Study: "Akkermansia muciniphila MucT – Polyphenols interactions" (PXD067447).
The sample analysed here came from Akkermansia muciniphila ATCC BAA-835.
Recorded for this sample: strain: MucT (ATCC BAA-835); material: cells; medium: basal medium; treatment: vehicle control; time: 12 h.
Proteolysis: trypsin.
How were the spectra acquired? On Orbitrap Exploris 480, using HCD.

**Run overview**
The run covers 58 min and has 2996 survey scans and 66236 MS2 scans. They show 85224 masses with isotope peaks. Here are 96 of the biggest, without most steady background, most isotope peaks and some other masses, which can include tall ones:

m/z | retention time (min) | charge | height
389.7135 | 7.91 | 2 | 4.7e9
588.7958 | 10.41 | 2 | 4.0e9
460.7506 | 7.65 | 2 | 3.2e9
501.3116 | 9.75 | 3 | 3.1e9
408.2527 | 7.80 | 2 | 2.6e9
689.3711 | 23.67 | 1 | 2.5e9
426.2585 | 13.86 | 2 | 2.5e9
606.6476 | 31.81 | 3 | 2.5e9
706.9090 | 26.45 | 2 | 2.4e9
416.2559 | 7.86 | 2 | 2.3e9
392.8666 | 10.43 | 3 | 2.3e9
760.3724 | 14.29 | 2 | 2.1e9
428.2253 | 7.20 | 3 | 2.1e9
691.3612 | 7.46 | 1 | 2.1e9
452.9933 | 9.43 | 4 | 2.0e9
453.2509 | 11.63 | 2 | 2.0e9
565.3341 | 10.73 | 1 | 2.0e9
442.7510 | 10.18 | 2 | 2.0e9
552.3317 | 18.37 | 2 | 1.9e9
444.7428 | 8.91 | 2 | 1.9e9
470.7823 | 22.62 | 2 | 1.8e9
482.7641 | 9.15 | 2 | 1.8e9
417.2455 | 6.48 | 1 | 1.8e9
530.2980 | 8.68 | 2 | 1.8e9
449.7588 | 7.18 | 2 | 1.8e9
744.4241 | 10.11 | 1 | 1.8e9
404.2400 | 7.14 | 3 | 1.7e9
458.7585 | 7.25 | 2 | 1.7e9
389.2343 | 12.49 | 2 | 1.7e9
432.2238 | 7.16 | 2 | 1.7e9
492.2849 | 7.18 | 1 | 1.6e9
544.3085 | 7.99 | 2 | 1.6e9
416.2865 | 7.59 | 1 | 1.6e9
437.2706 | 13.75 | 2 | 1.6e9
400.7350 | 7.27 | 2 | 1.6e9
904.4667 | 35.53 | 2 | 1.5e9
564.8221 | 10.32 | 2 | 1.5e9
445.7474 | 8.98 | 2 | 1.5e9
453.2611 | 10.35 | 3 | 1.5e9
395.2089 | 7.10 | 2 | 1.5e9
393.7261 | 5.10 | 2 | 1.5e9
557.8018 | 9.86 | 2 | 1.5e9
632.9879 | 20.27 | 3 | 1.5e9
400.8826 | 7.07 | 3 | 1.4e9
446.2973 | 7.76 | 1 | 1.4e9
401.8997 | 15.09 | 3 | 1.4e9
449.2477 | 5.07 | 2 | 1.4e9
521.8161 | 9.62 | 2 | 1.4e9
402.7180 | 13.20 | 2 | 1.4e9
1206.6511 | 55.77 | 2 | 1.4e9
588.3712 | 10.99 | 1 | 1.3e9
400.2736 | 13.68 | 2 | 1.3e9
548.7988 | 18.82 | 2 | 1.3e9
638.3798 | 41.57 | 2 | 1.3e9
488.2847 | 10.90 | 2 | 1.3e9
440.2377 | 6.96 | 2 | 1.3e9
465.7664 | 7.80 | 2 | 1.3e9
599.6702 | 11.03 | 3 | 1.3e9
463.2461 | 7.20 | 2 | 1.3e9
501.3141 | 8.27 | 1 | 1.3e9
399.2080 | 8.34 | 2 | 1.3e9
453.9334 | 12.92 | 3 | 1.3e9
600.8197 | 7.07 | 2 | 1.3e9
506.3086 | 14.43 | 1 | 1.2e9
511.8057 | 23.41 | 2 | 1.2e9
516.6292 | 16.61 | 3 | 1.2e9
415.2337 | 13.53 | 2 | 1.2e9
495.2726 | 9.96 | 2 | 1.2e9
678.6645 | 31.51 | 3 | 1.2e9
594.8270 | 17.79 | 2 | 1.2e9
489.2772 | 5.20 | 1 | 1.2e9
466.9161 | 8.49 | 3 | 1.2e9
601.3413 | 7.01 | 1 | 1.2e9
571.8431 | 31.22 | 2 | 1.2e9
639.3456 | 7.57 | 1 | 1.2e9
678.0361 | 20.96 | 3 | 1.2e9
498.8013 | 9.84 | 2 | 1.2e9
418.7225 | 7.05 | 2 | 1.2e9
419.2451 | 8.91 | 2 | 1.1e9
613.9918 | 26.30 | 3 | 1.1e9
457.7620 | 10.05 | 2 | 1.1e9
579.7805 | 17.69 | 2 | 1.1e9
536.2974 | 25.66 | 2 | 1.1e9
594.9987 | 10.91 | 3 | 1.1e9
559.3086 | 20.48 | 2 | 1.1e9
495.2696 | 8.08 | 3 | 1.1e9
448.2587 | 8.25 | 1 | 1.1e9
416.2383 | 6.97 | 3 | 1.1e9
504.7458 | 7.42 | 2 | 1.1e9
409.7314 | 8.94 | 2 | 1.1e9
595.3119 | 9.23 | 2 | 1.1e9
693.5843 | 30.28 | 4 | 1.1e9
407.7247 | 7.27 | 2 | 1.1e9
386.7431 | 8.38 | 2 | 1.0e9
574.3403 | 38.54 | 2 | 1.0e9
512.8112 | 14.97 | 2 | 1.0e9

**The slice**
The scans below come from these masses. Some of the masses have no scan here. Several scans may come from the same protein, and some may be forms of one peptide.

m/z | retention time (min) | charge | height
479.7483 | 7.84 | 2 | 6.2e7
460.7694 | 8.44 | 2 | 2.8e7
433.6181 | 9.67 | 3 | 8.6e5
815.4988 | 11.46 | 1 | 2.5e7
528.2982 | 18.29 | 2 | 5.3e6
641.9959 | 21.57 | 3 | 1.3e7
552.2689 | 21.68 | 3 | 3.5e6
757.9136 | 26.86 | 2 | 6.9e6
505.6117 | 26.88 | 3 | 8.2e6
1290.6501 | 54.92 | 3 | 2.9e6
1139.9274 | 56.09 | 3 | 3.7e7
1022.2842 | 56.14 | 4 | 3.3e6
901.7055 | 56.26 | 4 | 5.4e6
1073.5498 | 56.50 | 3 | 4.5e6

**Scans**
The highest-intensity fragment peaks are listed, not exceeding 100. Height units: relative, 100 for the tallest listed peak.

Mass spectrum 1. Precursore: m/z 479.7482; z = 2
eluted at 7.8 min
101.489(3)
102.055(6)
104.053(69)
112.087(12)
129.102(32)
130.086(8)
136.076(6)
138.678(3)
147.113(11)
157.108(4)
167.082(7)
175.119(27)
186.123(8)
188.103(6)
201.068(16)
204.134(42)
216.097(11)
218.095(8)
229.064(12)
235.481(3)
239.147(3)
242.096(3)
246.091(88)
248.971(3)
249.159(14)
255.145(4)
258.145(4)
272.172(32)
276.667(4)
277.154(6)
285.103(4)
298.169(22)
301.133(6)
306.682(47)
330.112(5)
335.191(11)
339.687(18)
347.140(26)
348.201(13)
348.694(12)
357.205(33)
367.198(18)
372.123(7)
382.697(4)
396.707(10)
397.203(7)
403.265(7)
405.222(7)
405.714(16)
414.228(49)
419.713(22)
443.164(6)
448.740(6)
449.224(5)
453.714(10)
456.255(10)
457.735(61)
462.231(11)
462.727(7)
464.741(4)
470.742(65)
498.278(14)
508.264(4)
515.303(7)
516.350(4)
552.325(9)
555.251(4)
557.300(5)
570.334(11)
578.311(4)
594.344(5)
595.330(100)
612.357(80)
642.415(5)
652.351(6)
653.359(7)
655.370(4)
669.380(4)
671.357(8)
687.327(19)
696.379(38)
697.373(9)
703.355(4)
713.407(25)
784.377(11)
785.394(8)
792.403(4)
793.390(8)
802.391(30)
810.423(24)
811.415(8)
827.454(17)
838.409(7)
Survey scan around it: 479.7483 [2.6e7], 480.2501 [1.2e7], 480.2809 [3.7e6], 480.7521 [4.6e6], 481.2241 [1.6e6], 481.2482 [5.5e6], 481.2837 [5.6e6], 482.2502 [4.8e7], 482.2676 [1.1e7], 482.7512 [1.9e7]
Best match: MNTPSRPR 99%
From: Pyruvate kinase (Amuc_0431, B2UNF7)
Fragment annotation: y(5)-NH3+ 595.330 | b(2)+ 246.091 | y(5)+ 612.357 | imm M 104.053 | precursor-H2O++ 470.742 | y(7)++ 414.228 | y(5)++ 306.682 | y(6)-NH3+ 696.379 | y(6)++ 357.205 | y(2)+ 272.172 | y(1)+ 175.119 | b(3)+ 347.140 | y(6)+ 713.407 | y(7)-NH3+ 810.423 | y(5)-NH3++ 298.169 | b(6)+ 687.327 | y(7)+ 827.454 | y(7)-NH3++ 405.714 | y(4)-NH3+ 498.278 | y(6)-H2O++ 348.201 | y(6)-NH3++ 348.694 | imm R-NH3 112.087 | b(2)-NH3+ 229.064 | b(7)+ 784.377 | internal-NT 216.097 | a(2)+ 218.095 | y(7)-H2O++ 405.222 | y(4)+ 515.303 | internal-NT-CO 188.103 | y(5)-H2O+ 594.344 | b(3)-NH3+ 330.112 | y(1)-H2O+ 157.108 | y(2)-NH3+ 255.145

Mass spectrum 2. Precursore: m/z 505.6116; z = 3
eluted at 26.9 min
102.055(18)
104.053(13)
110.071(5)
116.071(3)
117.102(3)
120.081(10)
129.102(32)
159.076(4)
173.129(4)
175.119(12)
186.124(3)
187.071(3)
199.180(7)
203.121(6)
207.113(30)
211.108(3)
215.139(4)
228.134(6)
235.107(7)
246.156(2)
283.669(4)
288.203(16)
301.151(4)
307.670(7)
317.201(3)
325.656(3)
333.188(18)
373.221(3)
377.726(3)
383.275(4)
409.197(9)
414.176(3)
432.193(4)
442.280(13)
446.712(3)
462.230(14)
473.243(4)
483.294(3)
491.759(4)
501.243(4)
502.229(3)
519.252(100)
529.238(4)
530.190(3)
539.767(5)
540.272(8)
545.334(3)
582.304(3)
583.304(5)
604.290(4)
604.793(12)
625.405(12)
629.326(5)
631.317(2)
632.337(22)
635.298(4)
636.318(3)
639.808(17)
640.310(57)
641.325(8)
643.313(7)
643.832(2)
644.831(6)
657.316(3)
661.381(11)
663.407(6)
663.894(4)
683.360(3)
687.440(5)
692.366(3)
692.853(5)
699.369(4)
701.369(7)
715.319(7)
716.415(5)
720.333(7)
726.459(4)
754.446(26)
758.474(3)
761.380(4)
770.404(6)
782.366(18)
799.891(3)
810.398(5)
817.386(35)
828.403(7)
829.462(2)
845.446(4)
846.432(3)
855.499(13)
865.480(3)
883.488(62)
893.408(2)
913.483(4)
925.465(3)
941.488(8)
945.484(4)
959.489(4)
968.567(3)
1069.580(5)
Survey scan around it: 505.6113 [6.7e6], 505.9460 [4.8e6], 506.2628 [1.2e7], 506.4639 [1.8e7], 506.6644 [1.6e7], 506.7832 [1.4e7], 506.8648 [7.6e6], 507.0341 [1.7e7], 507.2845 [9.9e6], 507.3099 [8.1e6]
Best match: LLRIEEELGESAR 99%
From: Enolase (eno, B2UQE2)
Fragment annotation: y(5)+ 519.252 | b(7)+ 883.488 | b(6)+ 754.446 | y(6)+ 632.337 | imm E 102.055 | y(3)+ 333.188 | y(4)+ 462.230 | a(7)+ 855.499 | y(1)+ 175.119 | b(5)+ 625.405 | y(12)++ 701.369 | a(2)+ 199.180 | y(6)-H2O++ 307.670 | y(11)++ 644.831 | b(10)-NH3++ 583.304 | y(12)-NH3++ 692.853 | y(7)+ 761.380 | y(5)-H2O+ 501.243 | b(3)+ 383.275 | b(7)-H2O+ 865.480 | y(11)-NH3++ 636.318 | y(12)-H2O++ 692.366 | b(6)++ 377.726 | y(5)-NH3+ 502.229 | y(2)+ 246.156

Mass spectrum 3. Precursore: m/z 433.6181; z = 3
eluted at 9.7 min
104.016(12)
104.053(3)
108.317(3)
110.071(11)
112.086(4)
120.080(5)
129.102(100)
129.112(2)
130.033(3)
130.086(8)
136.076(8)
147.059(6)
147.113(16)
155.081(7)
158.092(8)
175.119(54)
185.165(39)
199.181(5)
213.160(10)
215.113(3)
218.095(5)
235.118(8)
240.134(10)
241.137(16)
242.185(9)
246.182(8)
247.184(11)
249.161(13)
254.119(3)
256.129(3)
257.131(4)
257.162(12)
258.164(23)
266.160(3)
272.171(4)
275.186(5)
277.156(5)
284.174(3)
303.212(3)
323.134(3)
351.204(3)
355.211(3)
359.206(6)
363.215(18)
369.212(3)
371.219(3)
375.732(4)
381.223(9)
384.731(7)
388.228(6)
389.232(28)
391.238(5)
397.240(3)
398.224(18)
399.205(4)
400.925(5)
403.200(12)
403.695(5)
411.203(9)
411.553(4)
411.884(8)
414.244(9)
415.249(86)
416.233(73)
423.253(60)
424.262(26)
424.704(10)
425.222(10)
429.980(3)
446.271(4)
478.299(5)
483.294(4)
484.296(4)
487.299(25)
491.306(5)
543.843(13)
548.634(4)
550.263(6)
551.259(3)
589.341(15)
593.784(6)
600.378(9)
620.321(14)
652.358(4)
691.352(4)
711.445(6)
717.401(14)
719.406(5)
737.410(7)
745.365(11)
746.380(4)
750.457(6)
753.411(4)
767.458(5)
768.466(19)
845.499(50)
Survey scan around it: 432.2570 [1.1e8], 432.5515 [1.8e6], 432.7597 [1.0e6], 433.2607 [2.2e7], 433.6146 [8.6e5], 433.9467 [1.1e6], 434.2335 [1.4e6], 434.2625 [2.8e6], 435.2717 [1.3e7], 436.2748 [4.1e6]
Best match: unassigned

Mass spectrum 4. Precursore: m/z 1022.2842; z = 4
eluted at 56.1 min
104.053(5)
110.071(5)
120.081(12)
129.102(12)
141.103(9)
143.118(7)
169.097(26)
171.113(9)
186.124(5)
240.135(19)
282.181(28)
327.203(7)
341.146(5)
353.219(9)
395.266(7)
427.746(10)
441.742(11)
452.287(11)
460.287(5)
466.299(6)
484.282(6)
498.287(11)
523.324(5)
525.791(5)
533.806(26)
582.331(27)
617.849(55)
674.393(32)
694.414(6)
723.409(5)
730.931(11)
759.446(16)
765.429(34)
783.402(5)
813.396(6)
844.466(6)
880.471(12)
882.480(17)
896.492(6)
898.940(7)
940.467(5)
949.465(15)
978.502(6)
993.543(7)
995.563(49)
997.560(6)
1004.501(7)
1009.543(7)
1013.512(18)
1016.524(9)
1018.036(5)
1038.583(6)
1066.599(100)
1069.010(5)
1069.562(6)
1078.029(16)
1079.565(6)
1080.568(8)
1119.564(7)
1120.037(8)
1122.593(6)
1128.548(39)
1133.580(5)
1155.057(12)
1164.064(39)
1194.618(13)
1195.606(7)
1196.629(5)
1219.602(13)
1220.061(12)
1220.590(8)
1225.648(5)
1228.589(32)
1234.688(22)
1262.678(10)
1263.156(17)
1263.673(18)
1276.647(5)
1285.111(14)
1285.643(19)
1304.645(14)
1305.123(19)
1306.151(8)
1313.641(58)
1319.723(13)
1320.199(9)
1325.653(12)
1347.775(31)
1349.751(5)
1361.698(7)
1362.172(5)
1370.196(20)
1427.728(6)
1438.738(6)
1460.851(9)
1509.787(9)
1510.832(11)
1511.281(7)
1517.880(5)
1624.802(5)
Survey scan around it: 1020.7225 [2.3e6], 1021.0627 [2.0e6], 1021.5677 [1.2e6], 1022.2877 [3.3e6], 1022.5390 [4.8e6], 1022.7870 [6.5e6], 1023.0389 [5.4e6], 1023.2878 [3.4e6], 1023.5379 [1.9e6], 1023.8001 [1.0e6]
Best match: AVDNIRNVIAPALIGLEATEQTTADALMNSLDGTFNKAK 99%
From: Enolase (eno, B2UQE2)
Fragment annotation: b(10)+ 1066.599 | y(25)++ 1313.641 | b(12)++ 617.849 | b(9)+ 995.563 | y(21)++ 1128.548 | y(22)++ 1164.064 | y(7)+ 765.429 | y(23)++ 1228.589 | b(13)++ 674.393 | b(13)+ 1347.775 | internal-IAP 282.181 | b(11)++ 582.331 | b(10)++ 533.806 | internal-AP 169.097 | b(12)+ 1234.688 | y(26)++ 1370.196 | y(25)-NH3++ 1305.123 | internal-APA 240.135 | y(19)++ 1013.512 | b(8)+ 882.480 | b(15)++ 759.446 | y(20)++ 1078.029 | y(18)++ 949.465 | y(25)-H2O++ 1304.645 | y(24)++ 1285.111 | y(11)+ 1194.618 | y(12)+ 1325.653 | y(23)-NH3++ 1220.061 | y(1)-H2O+ 129.102 | imm F 120.081 | y(22)-H2O++ 1155.057 | b(8)++ 441.742 | b(14)++ 730.931 | b(9)++ 498.287 | internal-PALIG 452.287 | b(14)+ 1460.851 | b(2)+ 171.113 | internal-AP-CO 141.103 | y(14)+ 1509.787 | internal-IAPA 353.219 | y(10)+ 1080.568 | y(21)-NH3++ 1120.037 | a(2)+ 143.118 | y(19)-H2O++ 1004.501 | y(9)+ 993.543 | internal-NVI 327.203 | internal-PALI 395.266 | y(17)++ 898.940 | y(13)+ 1438.738 | y(15)+ 1624.802 | y(18)-H2O++ 940.467 | imm M 104.053 | precursor-NH3++++ 1018.036 | y(4)+ 460.287 | y(20)-H2O++ 1069.010 | b(7)+ 783.402 | b(15)+ 1517.880

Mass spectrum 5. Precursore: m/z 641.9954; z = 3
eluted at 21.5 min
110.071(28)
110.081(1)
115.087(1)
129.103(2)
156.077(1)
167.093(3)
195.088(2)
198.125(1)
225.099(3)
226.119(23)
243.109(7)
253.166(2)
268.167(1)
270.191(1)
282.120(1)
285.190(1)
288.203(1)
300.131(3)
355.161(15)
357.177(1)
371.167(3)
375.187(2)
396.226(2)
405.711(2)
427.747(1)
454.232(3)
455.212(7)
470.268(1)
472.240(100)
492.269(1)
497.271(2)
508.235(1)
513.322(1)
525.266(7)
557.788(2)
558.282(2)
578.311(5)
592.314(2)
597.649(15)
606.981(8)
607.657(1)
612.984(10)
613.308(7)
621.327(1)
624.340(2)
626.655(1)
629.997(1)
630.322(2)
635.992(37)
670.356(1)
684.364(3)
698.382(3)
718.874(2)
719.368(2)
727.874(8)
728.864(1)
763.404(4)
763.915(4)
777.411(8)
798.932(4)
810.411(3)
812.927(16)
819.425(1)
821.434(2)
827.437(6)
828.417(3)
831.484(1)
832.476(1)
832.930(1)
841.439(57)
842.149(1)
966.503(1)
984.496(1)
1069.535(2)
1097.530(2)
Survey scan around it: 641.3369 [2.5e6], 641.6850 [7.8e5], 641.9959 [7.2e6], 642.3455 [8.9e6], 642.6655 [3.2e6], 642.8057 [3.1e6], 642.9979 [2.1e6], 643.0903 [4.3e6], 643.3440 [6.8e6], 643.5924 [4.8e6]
Best match: IRAELDREMPGVSVAGHS 99%
From: Sodium/hydrogen exchanger (Amuc_0711, B2UQ13)
Fragment annotation: b(16)++ 841.439 | precursor-H2O+++ 635.992 | imm H 110.071 | b(15)++ 812.927 | b(14)++ 777.411 | b(13)++ 727.874 | y(2)+ 243.109 | b(6)+ 698.382 | y(3)+ 300.131 | y(2)-H2O+ 225.099 | b(12)++ 684.364 | y(9)+ 810.411 | y(4)+ 371.167 | internal-GH-CO 167.093 | b(13)-NH3++ 719.368 | b(13)-H2O++ 718.874 | b(9)++ 557.788 | b(2)-NH3+ 253.166 | b(9)-NH3+ 1097.530 | internal-GH 195.088 | y(9)++ 405.711 | y(3)-H2O+ 282.120 | b(8)-NH3+ 966.503 | b(2)+ 270.191 | b(8)++ 492.269 | b(7)++ 427.747 | y(8)++ 357.177 | b(16)-NH3++ 832.930 | b(4)+ 470.268

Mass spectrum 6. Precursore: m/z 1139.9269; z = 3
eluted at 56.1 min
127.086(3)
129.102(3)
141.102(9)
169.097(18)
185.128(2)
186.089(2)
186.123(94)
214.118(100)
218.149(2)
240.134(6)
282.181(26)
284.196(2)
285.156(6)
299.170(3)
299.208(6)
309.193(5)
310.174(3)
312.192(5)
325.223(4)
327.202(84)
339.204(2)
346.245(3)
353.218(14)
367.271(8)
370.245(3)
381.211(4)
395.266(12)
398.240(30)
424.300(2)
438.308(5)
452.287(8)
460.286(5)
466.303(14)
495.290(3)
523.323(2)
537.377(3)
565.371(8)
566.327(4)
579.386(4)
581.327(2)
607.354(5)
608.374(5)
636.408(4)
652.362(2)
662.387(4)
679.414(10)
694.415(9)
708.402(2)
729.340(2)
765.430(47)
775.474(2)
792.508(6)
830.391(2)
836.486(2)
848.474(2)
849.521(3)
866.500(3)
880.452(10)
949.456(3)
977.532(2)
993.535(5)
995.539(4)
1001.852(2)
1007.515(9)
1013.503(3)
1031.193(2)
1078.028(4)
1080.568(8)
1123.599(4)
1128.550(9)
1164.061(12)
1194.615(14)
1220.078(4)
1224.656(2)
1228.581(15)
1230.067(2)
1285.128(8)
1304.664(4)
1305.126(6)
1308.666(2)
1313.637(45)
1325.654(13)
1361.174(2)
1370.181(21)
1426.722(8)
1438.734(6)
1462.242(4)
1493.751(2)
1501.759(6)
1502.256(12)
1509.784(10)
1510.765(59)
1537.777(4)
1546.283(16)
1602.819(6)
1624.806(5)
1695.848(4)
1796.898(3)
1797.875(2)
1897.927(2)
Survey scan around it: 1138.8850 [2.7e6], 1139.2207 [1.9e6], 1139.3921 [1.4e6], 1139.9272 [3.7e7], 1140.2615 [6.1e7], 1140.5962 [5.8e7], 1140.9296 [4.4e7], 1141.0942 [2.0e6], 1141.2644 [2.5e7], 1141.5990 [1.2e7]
Relative to scan 4, the neutral mass is about 668.35 Da lighter. Shared peaks include that scan's y(19)++, y(20)++, y(21)++, y(22)++, y(23)++, y(24)++, y(25)++ and y(26)++. Shifted by that mass: scan 4's b(12)+ to 566.327 (b(6)+ here), b(13)+ to 679.414 (b(7)+ here), b(14)+ to 792.508 (b(8)+ here), b(15)+ to 849.521 (b(9)+ here).
Best match: NVIAPALIGLEATEQTTADALMNSLDGTFNKAK 99%
From: Enolase (eno, B2UQE2)
Fragment annotation: b(2)+ 214.118 | a(2)+ 186.123 | b(3)+ 327.202 | y(29)++ 1510.765 | y(7)+ 765.430 | y(25)++ 1313.637 | b(4)+ 398.240 | internal-IAP 282.181 | y(26)++ 1370.181 | internal-AP 169.097 | y(30)++ 1546.283 | y(23)++ 1228.581 | y(11)+ 1194.615 | internal-IAPA 353.218 | y(12)+ 1325.654 | internal-PALI 395.266 | y(29)-NH3++ 1502.256 | y(22)++ 1164.061 | b(7)+ 679.414 | y(14)+ 1509.784 | y(8)+ 880.452 | y(21)++ 1128.550 | internal-AP-CO 141.102 | y(24)++ 1285.128 | internal-PALIGL 565.371 | y(10)+ 1080.568 | y(27)++ 1426.722 | internal-PALIG 452.287 | y(25)-NH3++ 1305.126 | y(13)+ 1438.734 | b(8)+ 792.508 | y(31)++ 1602.819 | a(3)+ 299.208 | internal-APA 240.134 | y(29)-H2O++ 1501.759 | y(5)+ 607.354 | y(15)+ 1624.806 | b(3)-H2O+ 309.193 | y(9)+ 993.535 | y(4)+ 460.286 | b(6)+ 566.327 | b(4)-NH3+ 381.211 | y(20)++ 1078.028 | y(28)++ 1462.242 | b(7)-NH3+ 662.387 | y(30)-NH3++ 1537.777 | y(16)+ 1695.848 | y(23)-NH3++ 1220.078 | b(5)+ 495.290 | y(3)+ 346.245 | a(4)+ 370.245 | y(19)++ 1013.503 | b(3)-NH3+ 310.174 | b(9)+ 849.521 | y(1)-H2O+ 129.102 | y(17)+ 1796.898 | b(8)-NH3+ 775.474 | y(2)+ 218.149 | y(30)+++ 1031.193 | y(6)+ 708.402 | internal-VIA 284.196 | y(26)-H2O++ 1361.174 | y(18)+ 1897.927 | internal-IA 185.128

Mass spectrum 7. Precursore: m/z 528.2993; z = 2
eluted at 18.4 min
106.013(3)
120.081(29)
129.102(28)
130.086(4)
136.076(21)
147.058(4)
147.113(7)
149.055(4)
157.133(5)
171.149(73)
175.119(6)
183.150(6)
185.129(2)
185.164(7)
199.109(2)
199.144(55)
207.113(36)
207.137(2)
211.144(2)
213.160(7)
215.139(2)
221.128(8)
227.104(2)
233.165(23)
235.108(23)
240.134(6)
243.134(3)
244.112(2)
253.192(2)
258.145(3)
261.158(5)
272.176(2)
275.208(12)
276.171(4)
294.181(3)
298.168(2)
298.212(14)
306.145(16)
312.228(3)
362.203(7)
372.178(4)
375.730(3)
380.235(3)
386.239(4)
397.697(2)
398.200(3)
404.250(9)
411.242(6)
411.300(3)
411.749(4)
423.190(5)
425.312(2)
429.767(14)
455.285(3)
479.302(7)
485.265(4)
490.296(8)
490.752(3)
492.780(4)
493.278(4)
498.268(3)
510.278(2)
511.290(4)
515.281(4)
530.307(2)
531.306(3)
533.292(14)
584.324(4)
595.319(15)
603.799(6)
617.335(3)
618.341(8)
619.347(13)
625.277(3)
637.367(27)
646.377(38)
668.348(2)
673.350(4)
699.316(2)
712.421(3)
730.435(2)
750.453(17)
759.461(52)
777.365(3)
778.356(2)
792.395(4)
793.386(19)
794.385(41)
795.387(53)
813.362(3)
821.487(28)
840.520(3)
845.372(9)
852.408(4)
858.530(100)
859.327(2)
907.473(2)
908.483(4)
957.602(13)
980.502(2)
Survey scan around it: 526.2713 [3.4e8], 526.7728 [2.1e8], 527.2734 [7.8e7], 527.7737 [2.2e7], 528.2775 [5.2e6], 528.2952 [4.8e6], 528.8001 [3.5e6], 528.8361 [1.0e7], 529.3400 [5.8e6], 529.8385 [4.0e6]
Best match: AYAIFKTGGK 99%
From: Large ribosomal subunit protein bL21 (rplU, B2UNV2)
Fragment annotation: a(2)+ 207.113 | imm F 120.081 | y(8)+ 821.487 | y(1)-H2O+ 129.102 | y(6)+ 637.367 | b(2)+ 235.108 | imm Y 136.076 | y(7)+ 750.453 | b(3)+ 306.145 | y(5)+ 490.296 | y(4)+ 362.203 | y(1)+ 147.113 | y(3)+ 261.158 | y(9)++ iso1 493.278 | y(9)++ 492.780 | y(1)-NH3+ 130.086 | y(7)++ 375.730
Likely interfering peptide: VVVLLEEKK (2+), giving b(2)+ 199.144 | y(2)+ 275.208 | b(3)+ 298.212 | y(3)+ 404.250 | b(4)+ 411.300 | y(4)+ 533.292 | y(5)+ 646.377 | y(6)+ 759.461 | y(7)+ 858.530 | y(8)+ 957.602

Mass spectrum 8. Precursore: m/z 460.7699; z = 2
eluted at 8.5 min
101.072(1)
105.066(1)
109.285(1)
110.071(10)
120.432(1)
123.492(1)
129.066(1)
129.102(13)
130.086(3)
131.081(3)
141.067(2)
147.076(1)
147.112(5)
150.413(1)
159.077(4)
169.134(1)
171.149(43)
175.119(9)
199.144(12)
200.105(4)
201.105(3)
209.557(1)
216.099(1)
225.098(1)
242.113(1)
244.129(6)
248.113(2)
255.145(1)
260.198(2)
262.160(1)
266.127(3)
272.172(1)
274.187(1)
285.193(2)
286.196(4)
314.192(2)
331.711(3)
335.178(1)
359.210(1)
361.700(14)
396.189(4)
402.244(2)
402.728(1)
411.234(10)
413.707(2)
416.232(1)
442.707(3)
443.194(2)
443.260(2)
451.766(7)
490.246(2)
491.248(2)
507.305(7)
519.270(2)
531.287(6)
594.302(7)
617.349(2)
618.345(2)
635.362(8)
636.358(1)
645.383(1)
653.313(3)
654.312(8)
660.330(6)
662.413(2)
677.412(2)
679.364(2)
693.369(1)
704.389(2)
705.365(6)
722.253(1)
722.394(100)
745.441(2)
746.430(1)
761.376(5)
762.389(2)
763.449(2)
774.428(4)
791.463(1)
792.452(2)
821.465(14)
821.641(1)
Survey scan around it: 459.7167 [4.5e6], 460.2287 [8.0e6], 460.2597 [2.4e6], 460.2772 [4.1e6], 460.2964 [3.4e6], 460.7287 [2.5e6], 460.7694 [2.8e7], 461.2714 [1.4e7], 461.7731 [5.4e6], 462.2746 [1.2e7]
Best match: VVSQFRGK 99%
From: Large ribosomal subunit protein bL21 (rplU, B2UNV2)
Fragment annotation: y(6)+ 722.394 | a(2)+ 171.149 | y(6)++ 361.700 | y(7)+ 821.465 | y(1)-H2O+ 129.102 | b(2)+ 199.144 | y(7)++ 411.234 | y(5)+ 635.362 | precursor-H2O++ 451.766 | y(4)+ 507.305 | y(6)-NH3+ 705.365 | y(1)+ 147.112 | b(7)+ 774.428 | y(1)-NH3+ 130.086 | internal-SQFR 519.270 | y(5)-NH3+ 618.345 | y(6)-H2O+ 704.389 | b(6)++ 359.210 | a(7)+ 746.430 | imm Q 101.072 | internal-SQ 216.099 | y(7)-NH3++ 402.728

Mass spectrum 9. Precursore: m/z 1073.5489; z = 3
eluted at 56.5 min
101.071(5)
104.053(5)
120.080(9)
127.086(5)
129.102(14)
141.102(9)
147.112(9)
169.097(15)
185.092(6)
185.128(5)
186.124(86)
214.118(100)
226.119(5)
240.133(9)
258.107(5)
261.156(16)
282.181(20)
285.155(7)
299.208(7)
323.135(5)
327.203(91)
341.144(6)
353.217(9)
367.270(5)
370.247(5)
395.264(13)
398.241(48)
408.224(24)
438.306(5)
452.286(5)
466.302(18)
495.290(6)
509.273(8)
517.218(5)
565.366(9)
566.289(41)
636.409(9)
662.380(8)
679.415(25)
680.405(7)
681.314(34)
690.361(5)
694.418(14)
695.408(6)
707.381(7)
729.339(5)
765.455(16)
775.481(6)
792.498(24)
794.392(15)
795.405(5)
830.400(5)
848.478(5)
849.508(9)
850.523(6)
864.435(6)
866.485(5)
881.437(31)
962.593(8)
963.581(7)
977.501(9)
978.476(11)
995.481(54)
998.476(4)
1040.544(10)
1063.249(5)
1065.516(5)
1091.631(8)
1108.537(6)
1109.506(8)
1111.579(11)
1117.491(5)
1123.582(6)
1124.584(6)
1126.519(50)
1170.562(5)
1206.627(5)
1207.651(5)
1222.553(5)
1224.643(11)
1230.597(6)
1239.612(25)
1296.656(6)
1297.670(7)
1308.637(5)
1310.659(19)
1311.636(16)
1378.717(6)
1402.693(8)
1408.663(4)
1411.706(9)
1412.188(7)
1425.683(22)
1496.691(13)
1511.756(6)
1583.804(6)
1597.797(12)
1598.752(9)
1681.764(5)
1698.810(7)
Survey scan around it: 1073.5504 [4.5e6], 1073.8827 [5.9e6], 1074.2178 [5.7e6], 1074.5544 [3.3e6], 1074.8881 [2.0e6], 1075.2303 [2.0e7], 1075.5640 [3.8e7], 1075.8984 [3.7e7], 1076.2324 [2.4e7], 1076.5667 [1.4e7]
Relative to scan 6, the neutral mass is about 199.13 Da lighter. The peaks in common include scan 6's b(2)+, b(3)+, b(4)+, b(5)+, b(7)+, b(8)+ and b(9)+. Moved by the same mass: scan 6's y(3)+ to 147.112 (y(1)+ here), y(4)+ to 261.156 (y(2)+ here), y(5)+ to 408.224 (y(3)+ here), y(6)+ to 509.273 (y(4)+ here), y(7)+ to 566.289 (y(5)+ here).
Best match: NVIAPALIGLEATEQTTADALMNSLDGTFNK 99%
From: Enolase (eno, B2UQE2)
Fragment annotation: b(2)+ 214.118 | b(3)+ 327.203 | a(2)+ 186.124 | y(9)+ 995.481 | y(10)+ 1126.519 | b(4)+ 398.241 | y(5)+ 566.289 | y(6)+ 681.314 | y(8)+ 881.437 | b(7)+ 679.415 | y(11)+ 1239.612 | b(8)+ 792.498 | y(3)+ 408.224 | y(13)+ 1425.683 | internal-IAP 282.181 | y(12)+ 1310.659 | y(2)+ 261.156 | y(7)+ 794.392 | internal-AP 169.097 | y(1)-H2O+ 129.102 | internal-PALI 395.264 | y(14)+ 1496.691 | internal-AP-CO 141.102 | y(1)+ 147.112 | imm F 120.080 | b(9)+ 849.508 | internal-APA 240.133 | internal-IAPA 353.217 | b(10)+ 962.593 | b(7)-NH3+ 662.380 | y(4)+ 509.273 | y(27)-NH3++ 1402.693 | b(11)+ 1091.631 | y(10)-NH3+ 1109.506 | y(16)+ 1698.810 | a(3)+ 299.208 | b(5)+ 495.290 | b(8)-NH3+ 775.481 | imm Q 101.071 | y(11)-NH3+ 1222.553 | imm M 104.053 | internal-PALIG 452.286 | a(4)+ 370.247 | y(16)-NH3+ 1681.764 | internal-EQ 258.107 | internal-IA 185.128 | y(13)-NH3+ 1408.663

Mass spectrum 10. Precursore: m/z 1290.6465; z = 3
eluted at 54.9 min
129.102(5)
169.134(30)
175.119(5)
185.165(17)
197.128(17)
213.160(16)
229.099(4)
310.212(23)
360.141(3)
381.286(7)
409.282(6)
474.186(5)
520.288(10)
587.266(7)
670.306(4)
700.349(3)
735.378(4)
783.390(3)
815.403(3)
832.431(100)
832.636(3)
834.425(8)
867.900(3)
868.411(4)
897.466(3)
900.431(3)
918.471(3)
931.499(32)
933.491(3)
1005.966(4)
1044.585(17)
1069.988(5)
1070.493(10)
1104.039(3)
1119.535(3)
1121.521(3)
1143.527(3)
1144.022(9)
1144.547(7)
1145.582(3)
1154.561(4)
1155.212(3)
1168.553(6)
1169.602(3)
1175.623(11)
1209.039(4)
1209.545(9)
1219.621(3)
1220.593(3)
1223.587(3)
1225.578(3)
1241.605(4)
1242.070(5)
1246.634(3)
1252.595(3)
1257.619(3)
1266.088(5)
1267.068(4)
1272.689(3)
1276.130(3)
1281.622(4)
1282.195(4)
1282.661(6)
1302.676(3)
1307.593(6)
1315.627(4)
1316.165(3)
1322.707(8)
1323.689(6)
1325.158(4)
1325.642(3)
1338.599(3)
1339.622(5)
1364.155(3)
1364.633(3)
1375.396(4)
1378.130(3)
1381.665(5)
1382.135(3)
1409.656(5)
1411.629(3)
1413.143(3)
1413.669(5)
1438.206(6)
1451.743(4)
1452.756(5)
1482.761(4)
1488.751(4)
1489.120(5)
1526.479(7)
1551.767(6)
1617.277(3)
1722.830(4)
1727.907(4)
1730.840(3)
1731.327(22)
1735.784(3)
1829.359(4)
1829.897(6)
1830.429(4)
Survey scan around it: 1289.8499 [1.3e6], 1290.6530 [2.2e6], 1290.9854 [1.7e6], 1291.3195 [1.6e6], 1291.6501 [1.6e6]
Best match: VLPVPMMNIIN(deam)GGAHSDAPIDFQEFMIVPSGAPTFR 60% / VLPVPMMNIINGGAHSDAPIDFQ(deam)EFMIVPSGAPTFR 10% / something else 30%
The peaks do not settle the modification site.
From: Enolase (eno, B2UQE2), if the peptide is right
Fragment annotation, taking the likeliest candidate: y(8)+ 832.431 | y(9)+ 931.499 | internal-PV-CO 169.134 | b(3)+ 310.212 | y(32)++ 1731.327 | internal-PV 197.128 | a(2)+ 185.165 | y(10)+ 1044.585 | b(2)+ 213.160 | y(11)+ 1175.623 | y(4)+ 520.288 | y(12)+ 1322.707 | internal-PMMNI 587.266 | a(4)+ 381.286 | b(4)+ 409.282 | y(29)++ 1551.767 | y(27)++ 1438.206 | internal-PMMN 474.186 | y(13)+ iso1 1452.756 | b(24)-NH3++ 1266.088 | b(26)++ 1413.669 | y(26)++ 1381.665 | y(1)+ 175.119 | b(25)-NH3++ 1339.622 | y(25)-NH3++ 1315.627 | y(13)+ 1451.743 | y(21)-NH3++ 1154.561 | internal-PM 229.099 | y(7)+ 735.378 | internal-PVPMMN 670.306 | y(35)+++ 1257.619 | y(30)++ 1617.277 | b(17)-NH3+ 1730.840 | internal-PMM 360.141 | y(8)-NH3+ 815.403 | internal-PMMNII 700.349

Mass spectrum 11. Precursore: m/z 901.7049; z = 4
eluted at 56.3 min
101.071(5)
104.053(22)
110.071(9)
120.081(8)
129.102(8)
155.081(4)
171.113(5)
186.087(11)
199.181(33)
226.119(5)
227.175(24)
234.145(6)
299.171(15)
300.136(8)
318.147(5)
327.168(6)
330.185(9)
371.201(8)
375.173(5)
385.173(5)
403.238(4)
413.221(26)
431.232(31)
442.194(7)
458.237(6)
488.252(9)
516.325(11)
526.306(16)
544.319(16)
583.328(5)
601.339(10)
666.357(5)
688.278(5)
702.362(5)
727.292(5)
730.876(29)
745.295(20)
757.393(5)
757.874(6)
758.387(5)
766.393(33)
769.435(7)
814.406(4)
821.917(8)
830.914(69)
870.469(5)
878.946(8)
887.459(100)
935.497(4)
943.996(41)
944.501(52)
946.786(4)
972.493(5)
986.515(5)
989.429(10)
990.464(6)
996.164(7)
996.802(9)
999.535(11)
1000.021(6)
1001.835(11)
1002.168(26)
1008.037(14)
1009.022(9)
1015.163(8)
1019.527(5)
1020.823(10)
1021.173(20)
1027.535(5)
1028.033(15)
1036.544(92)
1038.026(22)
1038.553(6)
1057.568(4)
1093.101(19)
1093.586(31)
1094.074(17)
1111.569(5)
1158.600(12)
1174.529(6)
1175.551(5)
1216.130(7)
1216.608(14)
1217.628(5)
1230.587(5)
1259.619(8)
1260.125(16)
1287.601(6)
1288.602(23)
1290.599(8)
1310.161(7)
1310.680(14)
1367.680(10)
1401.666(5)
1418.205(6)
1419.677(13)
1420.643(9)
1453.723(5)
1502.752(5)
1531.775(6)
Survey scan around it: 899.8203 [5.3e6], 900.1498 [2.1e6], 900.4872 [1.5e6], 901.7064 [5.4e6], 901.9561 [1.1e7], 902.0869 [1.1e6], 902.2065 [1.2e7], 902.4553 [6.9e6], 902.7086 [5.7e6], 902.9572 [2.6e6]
Best match: IICTIGPATDTSDMLGQLIEAGANVFRLNMSHSK 99%
From: Pyruvate kinase (Amuc_0431, B2UNF7)
Fragment annotation: y(16)++ 887.459 | y(19)++ 1036.544 | y(15)++ 830.914 | y(17)++ iso1 944.501 | y(17)++ 943.996 | a(2)+ 199.181 | y(14)++ 766.393 | b(4)+ 431.232 | y(13)++ 730.876 | b(4)-H2O+ 413.221 | y(28)+++ iso1 1002.168 | b(2)+ 227.175 | b(13)+ 1288.602 | imm M 104.053 | y(20)++ 1093.101 | b(5)-H2O+ 526.306 | b(5)+ 544.319 | y(23)++ iso1 1260.125 | y(19)-NH3++ 1028.033 | internal-LGQ 299.171 | y(18)++ 1008.037 | b(14)+ 1419.677 | y(21)++ 1158.600 | a(5)+ 516.325 | y(18)-NH3++ 999.535 | internal-GQ 186.087 | y(28)+++ 1001.835 | y(29)+++ 1020.823 | y(25)++ 1367.680 | b(6)+ 601.339 | b(3)+ 330.185 | imm H 110.071 | imm F 120.081 | y(15)-H2O++ 821.917 | y(1)-H2O+ 129.102 | y(3)+ 371.201 | y(23)++ 1259.619 | internal-ICT-H2O 300.136 | y(16)-NH3++ 878.946 | y(24)++ 1310.161 | b(8)+ 769.435 | y(22)++ 1216.130 | y(14)+ 1531.775 | y(4)+ 458.237 | y(2)+ 234.145 | y(14)-NH3++ 757.874 | internal-GPAT 327.168 | y(26)++ 1418.205 | y(27)++ 1453.723 | internal-GPA 226.119 | b(14)-H2O+ 1401.666 | y(19)-H2O++ 1027.535 | internal-PATD 385.173 | b(6)-H2O+ 583.328 | internal-ICT 318.147 | y(12)++ 702.362 | y(8)+ 972.493 | internal-IG 171.113 | internal-CTIG 375.173 | b(9)+ 870.469 | imm Q 101.071 | y(14)-H2O++ 757.393 | a(4)+ 403.238 | y(17)-NH3++ 935.497 | internal-GP 155.081

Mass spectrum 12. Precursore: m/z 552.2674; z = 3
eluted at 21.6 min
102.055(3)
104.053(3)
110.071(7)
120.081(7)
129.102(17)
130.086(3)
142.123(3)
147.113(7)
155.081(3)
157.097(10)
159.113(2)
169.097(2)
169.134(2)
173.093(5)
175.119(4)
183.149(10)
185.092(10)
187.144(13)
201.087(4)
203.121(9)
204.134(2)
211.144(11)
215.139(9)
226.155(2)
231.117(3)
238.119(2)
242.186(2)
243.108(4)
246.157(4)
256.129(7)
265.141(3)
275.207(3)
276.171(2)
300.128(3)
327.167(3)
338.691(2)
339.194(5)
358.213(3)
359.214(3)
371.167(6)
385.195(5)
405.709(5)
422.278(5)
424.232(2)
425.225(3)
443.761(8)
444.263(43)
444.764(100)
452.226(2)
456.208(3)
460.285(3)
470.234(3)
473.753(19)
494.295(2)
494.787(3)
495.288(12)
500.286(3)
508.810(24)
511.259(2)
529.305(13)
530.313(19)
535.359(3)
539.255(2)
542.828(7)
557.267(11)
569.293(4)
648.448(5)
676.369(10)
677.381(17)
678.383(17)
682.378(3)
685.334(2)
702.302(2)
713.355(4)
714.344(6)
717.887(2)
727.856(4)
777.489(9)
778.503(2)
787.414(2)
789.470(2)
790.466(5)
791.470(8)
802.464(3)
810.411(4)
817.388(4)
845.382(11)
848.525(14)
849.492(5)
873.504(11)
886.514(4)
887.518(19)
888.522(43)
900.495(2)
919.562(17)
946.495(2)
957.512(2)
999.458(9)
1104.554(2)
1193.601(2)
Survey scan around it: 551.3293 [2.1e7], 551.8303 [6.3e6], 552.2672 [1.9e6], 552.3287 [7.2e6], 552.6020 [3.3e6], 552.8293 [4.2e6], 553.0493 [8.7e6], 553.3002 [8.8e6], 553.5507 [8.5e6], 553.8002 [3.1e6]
Relative to scan 5, this peptide measures about 269.18 Da lighter. Shared peaks include that scan's y(2)+, y(3)+, y(4)+, y(9)+ and y(9)++. Shifted by that mass: that scan's b(4)+ to 201.087 (b(2)+ here).
Best match: AELDREMPGVSVAGHS 90%
From: Sodium/hydrogen exchanger (Amuc_0711, B2UQ13)
Fragment annotation: y(6)+ 557.267 | b(7)+ 845.382 | b(9)+ 999.458 | imm H 110.071 | b(6)+ 714.344 | y(4)+ 371.167 | a(2)+ 173.093 | y(9)++ 405.709 | y(14)++ 727.856 | b(2)+ 201.087 | a(7)+ 817.388 | y(9)+ 810.411 | y(2)+ 243.108 | y(8)+ 713.355 | y(3)+ 300.128 | imm M 104.053 | y(5)+ 470.234 | imm E 102.055 | y(5)-H2O+ 452.226 | y(6)-H2O+ 539.255
Likely interfering peptide: SPAAEIIFKK (2+), giving y(1)+ 147.113 | b(2)+ 185.092 | b(3)+ 256.129 | y(2)+ 275.207 | b(4)+ 327.167 | y(3)+ 422.278 | b(5)+ 456.208 | y(4)+ 535.359 | b(6)+ 569.293 | y(5)+ 648.448 | b(7)+ 682.378 | y(6)+ 777.489 | y(7)+ 848.525 | y(8)+ 919.562

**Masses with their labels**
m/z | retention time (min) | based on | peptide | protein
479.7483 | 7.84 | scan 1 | MNTPSRPR | Pyruvate kinase (B2UNF7)
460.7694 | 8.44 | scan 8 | VVSQFRGK | rplU
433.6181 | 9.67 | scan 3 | no label | -
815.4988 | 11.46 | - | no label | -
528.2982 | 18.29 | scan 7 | AYAIFKTGGK | rplU
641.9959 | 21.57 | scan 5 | IRAELDREMPGVSVAGHS | Sodium/hydrogen exchanger (B2UQ13)
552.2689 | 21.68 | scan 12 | AELDREMPGVSVAGHS | Sodium/hydrogen exchanger (B2UQ13)
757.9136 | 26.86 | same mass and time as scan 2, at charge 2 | LLRIEEELGESAR | eno
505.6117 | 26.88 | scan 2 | LLRIEEELGESAR | eno
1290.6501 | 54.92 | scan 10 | VLPVPMMNIIN(deam)GGAHSDAPIDFQEFMIVPSGAPTFR (uncertain) | eno, if the peptide is right
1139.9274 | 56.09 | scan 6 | NVIAPALIGLEATEQTTADALMNSLDGTFNKAK | eno
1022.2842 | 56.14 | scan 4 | AVDNIRNVIAPALIGLEATEQTTADALMNSLDGTFNKAK | eno
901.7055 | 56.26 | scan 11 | IICTIGPATDTSDMLGQLIEAGANVFRLNMSHSK | Pyruvate kinase (B2UNF7)
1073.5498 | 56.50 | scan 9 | NVIAPALIGLEATEQTTADALMNSLDGTFNK | eno

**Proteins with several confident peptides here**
- Scans 1 and 11: 2 peptides of Pyruvate kinase (Amuc_0431, B2UNF7). These scans cover residues 1-8 and 12-45 of its 473 residues.
- Scans 2, 4, 6 and 9: 4 peptides of Enolase (eno, B2UQE2). These scans cover residues 69-107 and 409-421 of its 429 residues. Scan 10 may belong here too.
- Scans 5 and 12: 2 peptides of Sodium/hydrogen exchanger (Amuc_0711, B2UQ13). These scans cover residues 564-581 of its 581 residues.
- Scans 7 and 8: 2 peptides of Large ribosomal subunit protein bL21 (rplU, B2UNV2). These scans cover residues 2-11 and 65-72 of its 105 residues.